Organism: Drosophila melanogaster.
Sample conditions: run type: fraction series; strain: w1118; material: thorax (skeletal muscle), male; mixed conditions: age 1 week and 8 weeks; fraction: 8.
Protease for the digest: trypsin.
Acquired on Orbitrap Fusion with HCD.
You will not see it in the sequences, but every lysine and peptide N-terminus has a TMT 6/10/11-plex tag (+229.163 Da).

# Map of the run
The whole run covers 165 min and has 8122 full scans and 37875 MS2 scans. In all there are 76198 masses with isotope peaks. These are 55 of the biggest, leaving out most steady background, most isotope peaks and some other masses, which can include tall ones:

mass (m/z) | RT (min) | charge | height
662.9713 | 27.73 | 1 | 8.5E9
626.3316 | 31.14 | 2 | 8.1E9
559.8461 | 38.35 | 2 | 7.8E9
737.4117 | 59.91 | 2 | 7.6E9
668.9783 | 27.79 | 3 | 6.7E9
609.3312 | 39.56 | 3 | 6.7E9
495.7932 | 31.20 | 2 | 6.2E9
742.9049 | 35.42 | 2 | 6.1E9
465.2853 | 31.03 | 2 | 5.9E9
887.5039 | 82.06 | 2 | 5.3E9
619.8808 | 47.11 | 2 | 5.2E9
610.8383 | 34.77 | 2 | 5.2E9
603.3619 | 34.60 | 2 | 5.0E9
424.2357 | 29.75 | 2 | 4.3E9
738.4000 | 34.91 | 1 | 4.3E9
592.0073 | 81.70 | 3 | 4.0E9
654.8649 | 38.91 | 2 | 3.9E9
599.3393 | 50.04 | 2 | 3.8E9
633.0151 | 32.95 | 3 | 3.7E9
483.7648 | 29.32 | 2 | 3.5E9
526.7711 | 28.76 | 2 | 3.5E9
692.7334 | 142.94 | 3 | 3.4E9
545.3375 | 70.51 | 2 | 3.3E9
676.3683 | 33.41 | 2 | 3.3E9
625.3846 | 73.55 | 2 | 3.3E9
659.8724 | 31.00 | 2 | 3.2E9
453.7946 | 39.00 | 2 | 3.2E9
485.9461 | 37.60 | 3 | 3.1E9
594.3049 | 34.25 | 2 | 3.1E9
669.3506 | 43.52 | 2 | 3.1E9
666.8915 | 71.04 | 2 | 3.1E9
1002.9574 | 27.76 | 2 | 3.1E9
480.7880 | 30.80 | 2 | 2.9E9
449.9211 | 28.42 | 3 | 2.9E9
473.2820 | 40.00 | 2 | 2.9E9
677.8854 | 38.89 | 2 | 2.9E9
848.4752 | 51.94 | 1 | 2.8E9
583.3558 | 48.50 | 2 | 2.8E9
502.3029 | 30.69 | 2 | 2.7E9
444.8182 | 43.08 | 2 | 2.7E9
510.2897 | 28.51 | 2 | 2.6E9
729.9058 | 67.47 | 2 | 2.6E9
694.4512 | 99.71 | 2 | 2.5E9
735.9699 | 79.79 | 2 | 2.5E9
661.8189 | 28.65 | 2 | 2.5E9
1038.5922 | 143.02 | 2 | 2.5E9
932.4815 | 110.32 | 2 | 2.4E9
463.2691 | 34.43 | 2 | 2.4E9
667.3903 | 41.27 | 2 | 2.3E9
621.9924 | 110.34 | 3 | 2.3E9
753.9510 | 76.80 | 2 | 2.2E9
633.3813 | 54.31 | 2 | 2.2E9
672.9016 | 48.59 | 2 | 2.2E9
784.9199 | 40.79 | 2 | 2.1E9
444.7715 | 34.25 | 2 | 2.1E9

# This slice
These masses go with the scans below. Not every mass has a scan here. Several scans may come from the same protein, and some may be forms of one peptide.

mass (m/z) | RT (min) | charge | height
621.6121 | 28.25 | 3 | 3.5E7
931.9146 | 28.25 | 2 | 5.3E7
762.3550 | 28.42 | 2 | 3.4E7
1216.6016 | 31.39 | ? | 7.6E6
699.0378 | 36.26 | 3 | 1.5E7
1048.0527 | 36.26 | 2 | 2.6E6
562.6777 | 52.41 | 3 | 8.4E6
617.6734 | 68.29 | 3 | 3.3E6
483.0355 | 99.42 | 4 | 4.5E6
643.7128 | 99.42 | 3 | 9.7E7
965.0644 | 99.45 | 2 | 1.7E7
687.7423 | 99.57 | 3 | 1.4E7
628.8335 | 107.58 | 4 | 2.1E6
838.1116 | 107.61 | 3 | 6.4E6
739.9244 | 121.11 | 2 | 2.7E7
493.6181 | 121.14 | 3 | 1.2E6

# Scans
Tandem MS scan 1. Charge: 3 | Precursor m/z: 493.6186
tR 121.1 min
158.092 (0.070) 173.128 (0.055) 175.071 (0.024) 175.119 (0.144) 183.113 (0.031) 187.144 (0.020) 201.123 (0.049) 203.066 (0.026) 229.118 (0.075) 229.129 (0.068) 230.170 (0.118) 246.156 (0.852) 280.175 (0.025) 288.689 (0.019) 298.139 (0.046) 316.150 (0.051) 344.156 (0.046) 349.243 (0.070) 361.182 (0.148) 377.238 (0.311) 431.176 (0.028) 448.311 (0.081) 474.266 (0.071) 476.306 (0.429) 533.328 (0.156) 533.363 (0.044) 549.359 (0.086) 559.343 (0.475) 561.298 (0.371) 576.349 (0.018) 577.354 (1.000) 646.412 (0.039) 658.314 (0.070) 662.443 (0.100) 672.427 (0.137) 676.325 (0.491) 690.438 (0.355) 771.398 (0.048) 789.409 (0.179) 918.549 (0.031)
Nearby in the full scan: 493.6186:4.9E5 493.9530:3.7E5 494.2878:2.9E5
Identified fragments:
* 175.119 = y1
* 246.156 = y2
* 361.182 = y3
* 474.266 = y4
* 561.298 = y5
* 676.325 = y6
* 789.409 = y7
* 377.238 = b1
* 476.306 = b2
* 577.354 = b3
* 690.438 = b4
* 918.549 = b6
* 158.092 = y1-NH3
* 229.129 = y2-NH3
* 344.156 = y3-NH3
* 658.314 = y6-H2O
* 771.398 = y7-H2O
* 559.343 = b3-H2O
* 672.427 = b4-H2O
* 349.243 = a1
* 448.311 = a2
* 549.359 = a3
* 662.443 = a4
* 173.128 = internal VT-CO
* 175.071 = internal DS-CO
* 183.113 = internal VT-H2O
* 201.123 = internal VT
* 203.066 = internal DS
* 229.118 = internal LD
* 298.139 = internal LDS-H2O
* 316.150 = internal LDS
* 431.176 = internal DSLD
* 230.170 = intact tag
Sequence: FVTILDSLDAR (confidence 0.99)

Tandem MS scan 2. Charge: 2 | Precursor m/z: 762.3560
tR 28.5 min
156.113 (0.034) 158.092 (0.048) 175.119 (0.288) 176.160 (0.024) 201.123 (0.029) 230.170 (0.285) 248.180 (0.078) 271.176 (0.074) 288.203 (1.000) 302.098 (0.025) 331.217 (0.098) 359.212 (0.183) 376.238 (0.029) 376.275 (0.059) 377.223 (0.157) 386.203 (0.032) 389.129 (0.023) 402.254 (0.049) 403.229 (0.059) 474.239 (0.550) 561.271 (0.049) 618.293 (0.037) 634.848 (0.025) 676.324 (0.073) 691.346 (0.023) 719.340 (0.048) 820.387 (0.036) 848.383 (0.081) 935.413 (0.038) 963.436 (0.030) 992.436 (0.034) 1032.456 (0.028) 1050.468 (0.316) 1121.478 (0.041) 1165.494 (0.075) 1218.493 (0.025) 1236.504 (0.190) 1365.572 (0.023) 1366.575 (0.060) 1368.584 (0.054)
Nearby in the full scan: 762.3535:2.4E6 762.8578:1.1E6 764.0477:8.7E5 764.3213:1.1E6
Identified fragments:
* 175.119 = y1
* 288.203 = y2
* 403.229 = y3
* 676.324 = y6
* 963.436 = y9
* 1050.468 = y10
* 1165.494 = y11
* 359.212 = b1
* 474.239 = b2
* 561.271 = b3
* 618.293 = b4
* 719.340 = b5
* 848.383 = b6
* 935.413 = b7
* 992.436 = b8
* 1121.478 = b9
* 1236.504 = b10
* 158.092 = y1-NH3
* 271.176 = y2-NH3
* 386.203 = y3-NH3
* 1032.456 = y10-H2O
* 1218.493 = b10-H2O
* 331.217 = a1
* 691.346 = a5
* 820.387 = a6
* 302.098 = internal GED
* 389.129 = internal SGED
* 230.170 = intact tag
Sequence: EDSGTESGEDLR (confidence 0.99)

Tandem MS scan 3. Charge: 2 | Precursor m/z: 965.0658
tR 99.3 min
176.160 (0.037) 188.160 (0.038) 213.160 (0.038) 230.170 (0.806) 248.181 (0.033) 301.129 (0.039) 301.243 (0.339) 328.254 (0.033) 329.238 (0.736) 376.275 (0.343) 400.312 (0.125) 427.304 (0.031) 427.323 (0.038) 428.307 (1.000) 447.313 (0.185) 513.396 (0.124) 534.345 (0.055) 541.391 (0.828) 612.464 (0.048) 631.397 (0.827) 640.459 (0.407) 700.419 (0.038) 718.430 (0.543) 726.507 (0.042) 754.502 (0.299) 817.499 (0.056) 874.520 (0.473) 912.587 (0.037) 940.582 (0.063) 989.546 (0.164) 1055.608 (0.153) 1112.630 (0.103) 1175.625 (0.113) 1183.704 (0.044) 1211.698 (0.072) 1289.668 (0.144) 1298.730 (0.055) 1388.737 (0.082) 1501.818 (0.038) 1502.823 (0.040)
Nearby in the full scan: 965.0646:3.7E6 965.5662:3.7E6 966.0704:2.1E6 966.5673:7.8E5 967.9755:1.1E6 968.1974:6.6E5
Identified fragments:
* 376.275 = y1
* 447.313 = y2
* 534.345 = y3
* 631.397 = y4
* 718.430 = y5
* 817.499 = y6
* 874.520 = y7
* 989.546 = y8
* 1175.625 = y9
* 1289.668 = y10
* 1388.737 = y11
* 1501.818 = y12
* 329.238 = b1
* 428.307 = b2
* 541.391 = b3
* 640.459 = b4
* 754.502 = b5
* 940.582 = b6
* 1055.608 = b7
* 1112.630 = b8
* 1211.698 = b9
* 1298.730 = b10
* 700.419 = y5-H2O
* 301.243 = a1
* 400.312 = a2
* 513.396 = a3
* 612.464 = a4
* 726.507 = a5
* 912.587 = a6
* 1183.704 = a9
* 213.160 = internal VI
* 301.129 = internal NW
* 230.170 = intact tag
* 1502.823 = y12 13C
Sequence: VVIVNWDGVSPSAK (confidence 0.99)

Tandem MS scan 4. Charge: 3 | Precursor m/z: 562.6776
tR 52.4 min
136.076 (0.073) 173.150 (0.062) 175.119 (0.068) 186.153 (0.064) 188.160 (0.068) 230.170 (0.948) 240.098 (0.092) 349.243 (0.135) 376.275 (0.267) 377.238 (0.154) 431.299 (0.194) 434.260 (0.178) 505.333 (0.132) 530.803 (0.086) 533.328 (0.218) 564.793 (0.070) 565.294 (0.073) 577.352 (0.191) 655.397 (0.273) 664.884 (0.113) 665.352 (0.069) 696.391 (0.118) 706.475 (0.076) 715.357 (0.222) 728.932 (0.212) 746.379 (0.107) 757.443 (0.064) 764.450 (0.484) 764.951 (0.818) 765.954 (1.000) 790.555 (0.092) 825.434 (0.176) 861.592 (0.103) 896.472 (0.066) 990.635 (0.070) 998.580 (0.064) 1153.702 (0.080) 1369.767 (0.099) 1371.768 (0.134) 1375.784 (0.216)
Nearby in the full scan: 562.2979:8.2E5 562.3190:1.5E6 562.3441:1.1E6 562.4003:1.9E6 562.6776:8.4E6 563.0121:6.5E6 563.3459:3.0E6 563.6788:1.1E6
Identified fragments:
* 376.275 = y1
* 790.555 = y3
* 861.592 = y4
* 431.299 = y4++
* 990.635 = y5
* 1153.702 = y6
* 577.352 = y6++
* 655.397 = y8++
* 377.238 = b1
* 434.260 = b2
* 533.328 = b3
* 696.391 = b4
* 825.434 = b5
* 896.472 = b6
* 349.243 = a1
* 505.333 = a3
* 136.076 = immonium Y
* 230.170 = intact tag
Sequence: FGVYEAGKK (confidence 0.99)

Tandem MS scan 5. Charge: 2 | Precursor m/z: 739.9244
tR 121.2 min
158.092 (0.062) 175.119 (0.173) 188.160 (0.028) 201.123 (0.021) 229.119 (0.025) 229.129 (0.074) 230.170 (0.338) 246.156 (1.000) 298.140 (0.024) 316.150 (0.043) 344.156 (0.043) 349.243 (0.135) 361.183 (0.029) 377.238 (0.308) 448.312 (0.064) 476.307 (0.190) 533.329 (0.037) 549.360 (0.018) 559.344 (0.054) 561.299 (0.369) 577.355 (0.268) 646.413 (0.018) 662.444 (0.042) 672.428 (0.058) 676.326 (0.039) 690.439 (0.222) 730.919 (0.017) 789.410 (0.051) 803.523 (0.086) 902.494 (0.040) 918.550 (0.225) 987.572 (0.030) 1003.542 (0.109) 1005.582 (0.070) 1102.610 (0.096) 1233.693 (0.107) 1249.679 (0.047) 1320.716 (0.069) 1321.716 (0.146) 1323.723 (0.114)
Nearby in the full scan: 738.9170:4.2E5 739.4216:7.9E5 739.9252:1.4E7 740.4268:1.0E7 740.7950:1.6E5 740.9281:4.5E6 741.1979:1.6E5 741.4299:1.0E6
Same neutral mass as scan 1, in a different charge state and at about the same time. Shared peaks include scan 1's b4, b6, y1, y2, y3, y5, y6 and y7.
Identified fragments:
* 175.119 = y1
* 246.156 = y2
* 361.183 = y3
* 561.299 = y5
* 676.326 = y6
* 789.410 = y7
* 902.494 = y8
* 1003.542 = y9
* 1102.610 = y10
* 377.238 = b1
* 476.307 = b2
* 577.355 = b3
* 690.439 = b4
* 803.523 = b5
* 918.550 = b6
* 1005.582 = b7
* 1233.693 = b9
* 158.092 = y1-NH3
* 229.129 = y2-NH3
* 344.156 = y3-NH3
* 559.344 = b3-H2O
* 672.428 = b4-H2O
* 987.572 = b7-H2O
* 349.243 = a1
* 448.312 = a2
* 549.360 = a3
* 662.444 = a4
* 730.919 = p-H2O++
* 201.123 = internal VT
* 229.119 = internal LD
* 298.140 = internal LDS-H2O
* 316.150 = internal LDS
* 230.170 = intact tag
Sequence: FVTILDSLDAR (confidence 0.99)

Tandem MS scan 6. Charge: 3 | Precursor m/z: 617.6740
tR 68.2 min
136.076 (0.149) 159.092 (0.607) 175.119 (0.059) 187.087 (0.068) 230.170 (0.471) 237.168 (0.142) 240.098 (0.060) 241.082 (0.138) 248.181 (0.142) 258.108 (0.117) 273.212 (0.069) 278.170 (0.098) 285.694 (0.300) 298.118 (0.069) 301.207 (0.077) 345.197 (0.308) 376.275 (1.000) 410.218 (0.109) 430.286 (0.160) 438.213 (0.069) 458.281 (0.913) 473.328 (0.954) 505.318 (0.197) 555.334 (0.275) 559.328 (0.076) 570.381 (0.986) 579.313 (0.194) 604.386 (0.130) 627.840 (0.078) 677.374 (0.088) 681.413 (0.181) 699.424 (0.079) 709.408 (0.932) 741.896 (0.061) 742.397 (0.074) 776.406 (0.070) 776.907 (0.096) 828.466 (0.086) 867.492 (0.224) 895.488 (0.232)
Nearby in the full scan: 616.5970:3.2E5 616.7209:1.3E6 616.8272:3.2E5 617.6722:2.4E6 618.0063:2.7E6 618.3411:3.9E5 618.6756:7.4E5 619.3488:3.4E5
Identified fragments:
* 376.275 = y1
* 473.328 = y2
* 237.168 = y2++
* 570.381 = y3
* 285.694 = y3++
* 699.424 = y4
* 828.466 = y5
* 345.197 = b1
* 458.281 = b2
* 555.334 = b3
* 709.408 = b5
* 895.488 = b6
* 681.413 = y4-H2O
* 430.286 = a2
* 867.492 = a6
* 240.098 = internal QE-H2O
* 258.108 = internal QE
* 438.213 = internal PPGW
* 159.092 = immonium W
* 230.170 = intact tag
Sequence: DLPPGWQEEPPK (confidence 0.99)

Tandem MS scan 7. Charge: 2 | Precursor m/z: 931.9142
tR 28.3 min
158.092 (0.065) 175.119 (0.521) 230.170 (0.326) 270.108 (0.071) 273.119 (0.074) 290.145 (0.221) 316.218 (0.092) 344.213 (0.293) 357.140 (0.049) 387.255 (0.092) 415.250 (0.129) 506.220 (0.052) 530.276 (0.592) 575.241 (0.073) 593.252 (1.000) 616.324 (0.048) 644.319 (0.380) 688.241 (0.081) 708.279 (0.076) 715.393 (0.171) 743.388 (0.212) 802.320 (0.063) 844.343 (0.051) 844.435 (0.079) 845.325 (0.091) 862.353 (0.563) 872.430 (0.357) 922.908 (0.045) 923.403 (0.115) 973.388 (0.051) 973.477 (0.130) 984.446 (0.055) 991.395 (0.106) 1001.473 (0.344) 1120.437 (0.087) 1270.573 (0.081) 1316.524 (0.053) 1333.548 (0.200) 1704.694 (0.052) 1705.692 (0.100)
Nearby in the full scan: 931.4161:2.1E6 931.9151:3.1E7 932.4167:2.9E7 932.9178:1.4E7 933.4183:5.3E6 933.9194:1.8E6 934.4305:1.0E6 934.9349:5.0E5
Identified fragments:
* 175.119 = y1
* 290.145 = y2
* 506.220 = y4
* 593.252 = y5
* 708.279 = y6
* 862.353 = y8
* 991.395 = y9
* 1120.437 = y10
* 1333.548 = y12
* 344.213 = b1
* 415.250 = b2
* 530.276 = b3
* 644.319 = b4
* 743.388 = b5
* 872.430 = b6
* 1001.473 = b7
* 1270.573 = b10
* 158.092 = y1-NH3
* 273.119 = y2-NH3
* 575.241 = y5-H2O
* 844.343 = y8-H2O
* 845.325 = y8-NH3
* 973.388 = y9-H2O
* 1316.524 = y12-NH3
* 984.446 = b7-NH3
* 316.218 = a1
* 387.255 = a2
* 616.324 = a4
* 715.393 = a5
* 844.435 = a6
* 973.477 = a7
* 922.908 = p-H2O++
* 923.403 = p-NH3++
* 270.108 = internal PGD
* 357.140 = internal PGDS
* 230.170 = intact tag
Sequence: NADNVEEPGDSSEDR (confidence 0.99)

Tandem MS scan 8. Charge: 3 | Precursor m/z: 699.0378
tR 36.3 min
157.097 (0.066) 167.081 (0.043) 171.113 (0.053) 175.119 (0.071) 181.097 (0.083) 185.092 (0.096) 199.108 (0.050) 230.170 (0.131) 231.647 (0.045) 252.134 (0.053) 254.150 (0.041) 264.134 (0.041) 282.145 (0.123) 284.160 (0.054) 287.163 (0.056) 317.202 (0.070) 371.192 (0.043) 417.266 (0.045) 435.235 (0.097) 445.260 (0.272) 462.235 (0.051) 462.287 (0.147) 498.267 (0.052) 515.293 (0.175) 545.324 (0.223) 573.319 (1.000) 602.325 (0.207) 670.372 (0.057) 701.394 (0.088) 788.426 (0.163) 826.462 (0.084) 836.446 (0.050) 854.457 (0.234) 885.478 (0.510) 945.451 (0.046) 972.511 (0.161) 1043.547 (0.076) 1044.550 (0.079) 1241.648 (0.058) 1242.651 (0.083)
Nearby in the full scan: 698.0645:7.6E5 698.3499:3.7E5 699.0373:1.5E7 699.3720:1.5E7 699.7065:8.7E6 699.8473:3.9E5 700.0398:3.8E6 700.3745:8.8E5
Identified fragments:
* 175.119 = y1
* 515.293 = y5
* 602.325 = y6
* 701.394 = y7
* 788.426 = y8
* 885.478 = y9
* 972.511 = y10
* 1043.547 = y11
* 1241.648 = y13
* 317.202 = b1
* 445.260 = b2
* 573.319 = b3
* 670.372 = b4
* 854.457 = b6
* 498.267 = y5-NH3
* 836.446 = b6-H2O
* 417.266 = a2
* 545.324 = a3
* 826.462 = a6
* 157.097 = internal PS-CO
* 167.081 = internal PS-H2O
* 171.113 = internal PT-CO
* 181.097 = internal PT-H2O
* 185.092 = internal PS
* 199.108 = internal PT
* 264.134 = internal PPS-H2O
* 282.145 = internal PPS
* 284.160 = internal PSV
* 371.192 = internal SPSV
* 230.170 = intact tag
* 1044.550 = y11 13C
* 1242.651 = y13 13C
Sequence: SQQPPSPTASPSVSPVSGR (confidence 0.99)

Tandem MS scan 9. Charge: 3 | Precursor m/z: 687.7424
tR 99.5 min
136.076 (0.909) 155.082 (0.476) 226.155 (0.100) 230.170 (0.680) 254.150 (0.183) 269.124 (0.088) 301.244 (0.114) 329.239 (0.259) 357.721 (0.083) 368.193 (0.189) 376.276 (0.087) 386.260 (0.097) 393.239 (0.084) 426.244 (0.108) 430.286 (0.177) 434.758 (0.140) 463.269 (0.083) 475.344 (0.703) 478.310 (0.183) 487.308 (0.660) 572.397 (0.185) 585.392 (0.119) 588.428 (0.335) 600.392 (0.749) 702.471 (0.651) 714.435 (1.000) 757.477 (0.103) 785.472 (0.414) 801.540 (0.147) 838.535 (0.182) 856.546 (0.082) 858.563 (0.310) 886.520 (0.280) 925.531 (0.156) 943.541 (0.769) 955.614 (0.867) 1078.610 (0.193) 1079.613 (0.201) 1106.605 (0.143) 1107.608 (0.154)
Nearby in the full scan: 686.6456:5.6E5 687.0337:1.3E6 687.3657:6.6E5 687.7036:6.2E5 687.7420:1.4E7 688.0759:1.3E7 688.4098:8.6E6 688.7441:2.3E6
Identified fragments:
* 475.344 = y2
* 588.428 = y3
* 702.471 = y4
* 801.540 = y5
* 858.563 = y6
* 955.614 = y7
* 478.310 = y7++
* 329.239 = b1
* 430.286 = b2
* 487.308 = b3
* 600.392 = b4
* 714.435 = b5
* 785.472 = b6
* 886.520 = b7
* 943.541 = b8
* 1106.605 = b9
* 925.531 = b8-H2O
* 301.244 = a1
* 572.397 = a4
* 757.477 = a6
* 1078.610 = a9
* 155.082 = internal PG
* 254.150 = internal PGV
* 368.193 = internal PGVN
* 585.392 = internal NLK
* 838.535 = internal PGVNLK
* 136.076 = immonium Y
* 230.170 = intact tag
* 1079.613 = a9 13C
* 1107.608 = b9 13C
Sequence: VTGLNATGYPGVNLKV (confidence 0.99)

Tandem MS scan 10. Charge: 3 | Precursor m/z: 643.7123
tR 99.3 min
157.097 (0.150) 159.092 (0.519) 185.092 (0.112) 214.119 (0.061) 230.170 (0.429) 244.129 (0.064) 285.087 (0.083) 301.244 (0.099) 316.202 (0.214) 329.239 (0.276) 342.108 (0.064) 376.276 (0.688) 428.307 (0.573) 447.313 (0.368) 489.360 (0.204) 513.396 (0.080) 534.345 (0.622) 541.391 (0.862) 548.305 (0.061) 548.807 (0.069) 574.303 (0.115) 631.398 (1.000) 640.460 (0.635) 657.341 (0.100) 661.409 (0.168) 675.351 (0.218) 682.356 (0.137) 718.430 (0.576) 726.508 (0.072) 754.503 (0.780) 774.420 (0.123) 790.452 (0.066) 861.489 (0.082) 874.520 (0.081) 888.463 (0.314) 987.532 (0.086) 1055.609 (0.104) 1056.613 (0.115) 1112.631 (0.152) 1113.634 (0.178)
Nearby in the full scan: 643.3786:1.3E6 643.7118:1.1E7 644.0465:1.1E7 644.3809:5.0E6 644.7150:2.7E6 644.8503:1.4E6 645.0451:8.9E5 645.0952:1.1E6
Same neutral mass as scan 3, in a different charge state and at about the same time. Recurring here: scan 3's b7, b8, y1, y2, y3, y4, y5 and y7.
Identified fragments:
* 376.276 = y1
* 447.313 = y2
* 534.345 = y3
* 631.398 = y4
* 316.202 = y4++
* 718.430 = y5
* 874.520 = y7
* 329.239 = b1
* 428.307 = b2
* 541.391 = b3
* 640.460 = b4
* 754.503 = b5
* 1055.609 = b7
* 1112.631 = b8
* 301.244 = a1
* 513.396 = a3
* 726.508 = a5
* 157.097 = internal GV
* 185.092 = internal SP
* 214.119 = internal VN
* 244.129 = internal GVS
* 159.092 = immonium W
* 230.170 = intact tag
* 1056.613 = b7 13C
* 1113.634 = b8 13C
Sequence: VVIVNWDGVSPSAK (confidence 0.99)

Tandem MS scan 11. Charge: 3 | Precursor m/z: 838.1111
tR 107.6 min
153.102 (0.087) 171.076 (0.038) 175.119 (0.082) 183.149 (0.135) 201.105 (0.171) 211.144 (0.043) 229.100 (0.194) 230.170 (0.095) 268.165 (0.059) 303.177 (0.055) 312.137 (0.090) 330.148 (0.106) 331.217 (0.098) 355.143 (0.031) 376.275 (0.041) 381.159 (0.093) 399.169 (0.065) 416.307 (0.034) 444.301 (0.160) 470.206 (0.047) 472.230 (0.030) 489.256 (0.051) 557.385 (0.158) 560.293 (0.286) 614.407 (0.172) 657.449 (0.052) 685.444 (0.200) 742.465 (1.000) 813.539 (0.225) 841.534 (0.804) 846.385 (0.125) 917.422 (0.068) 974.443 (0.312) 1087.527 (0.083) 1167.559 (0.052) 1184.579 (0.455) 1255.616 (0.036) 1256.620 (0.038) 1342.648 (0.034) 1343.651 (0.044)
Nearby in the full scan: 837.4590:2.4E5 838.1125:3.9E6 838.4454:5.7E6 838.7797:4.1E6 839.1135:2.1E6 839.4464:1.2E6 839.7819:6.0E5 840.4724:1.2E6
Identified fragments:
* 175.119 = y1
* 303.177 = y3
* 489.256 = y4
* 560.293 = y5
* 846.385 = y8
* 917.422 = y9
* 974.443 = y10
* 1087.527 = y11
* 1184.579 = y12
* 1255.616 = y13
* 1342.648 = y14
* 331.217 = b1
* 444.301 = b2
* 557.385 = b3
* 614.407 = b4
* 685.444 = b5
* 742.465 = b6
* 841.534 = b7
* 472.230 = y4-NH3
* 1167.559 = y12-NH3
* 416.307 = a2
* 657.449 = a5
* 813.539 = a7
* 183.149 = internal PL-CO
* 201.105 = internal PM-CO
* 211.144 = internal PL
* 229.100 = internal PM
* 268.165 = internal PLG
* 312.137 = internal PMT-H2O
* 330.148 = internal PMT
* 230.170 = intact tag
* 1256.620 = y13 13C
* 1343.651 = y14 13C
Sequence: TILGAGVPMTSAPLGAGNDAWGAR (confidence 0.99)

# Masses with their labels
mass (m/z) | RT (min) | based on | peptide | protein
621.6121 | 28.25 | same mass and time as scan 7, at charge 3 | NADNVEEPGDSSEDR | Uncharacterized protein, isoform T (M9PDW8)
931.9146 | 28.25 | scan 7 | NADNVEEPGDSSEDR | Uncharacterized protein, isoform T (M9PDW8)
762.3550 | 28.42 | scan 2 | EDSGTESGEDLR | Uncharacterized protein, isoform T (M9PDW8)
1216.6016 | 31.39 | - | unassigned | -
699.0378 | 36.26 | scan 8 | SQQPPSPTASPSVSPVSGR | Uncharacterized protein, isoform T (M9PDW8)
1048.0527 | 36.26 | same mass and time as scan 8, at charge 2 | SQQPPSPTASPSVSPVSGR | Uncharacterized protein, isoform T (M9PDW8)
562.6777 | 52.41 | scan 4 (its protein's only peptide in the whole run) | FGVYEAGKK | Dic1 (rests on one peptide)
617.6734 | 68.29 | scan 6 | DLPPGWQEEPPK | lqf
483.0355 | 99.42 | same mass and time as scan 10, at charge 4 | VVIVNWDGVSPSAK | regucalcin-RD
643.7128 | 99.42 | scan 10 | VVIVNWDGVSPSAK | regucalcin-RD
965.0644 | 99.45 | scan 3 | VVIVNWDGVSPSAK | regucalcin-RD
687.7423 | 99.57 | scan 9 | VTGLNATGYPGVNLKV | regucalcin-RD
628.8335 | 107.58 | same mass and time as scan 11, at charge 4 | TILGAGVPMTSAPLGAGNDAWGAR | lqf
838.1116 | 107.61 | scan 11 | TILGAGVPMTSAPLGAGNDAWGAR | lqf
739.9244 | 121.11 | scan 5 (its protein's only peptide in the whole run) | FVTILDSLDAR | BAG2 (rests on one peptide)
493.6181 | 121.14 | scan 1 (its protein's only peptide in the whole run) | FVTILDSLDAR | BAG2 (rests on one peptide)

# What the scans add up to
- Scans 2, 7 and 8: 3 peptides of Uncharacterized protein, isoform T (CG3950, M9PDW8). These scans cover residues 1503-1521, 3046-3060 and 3376-3387 of its 5182 residues.
- Scans 3, 9 and 10: 2 peptides of Regucalcin (regucalcin-RD, C6TP78). These scans cover residues 101-114 and 309-324 of its 324 residues.
- Scans 6 and 11: 2 peptides of FI19443p1 (lqf, Q9VS85). These scans cover residues 182-193 and 335-358 of its 831 residues.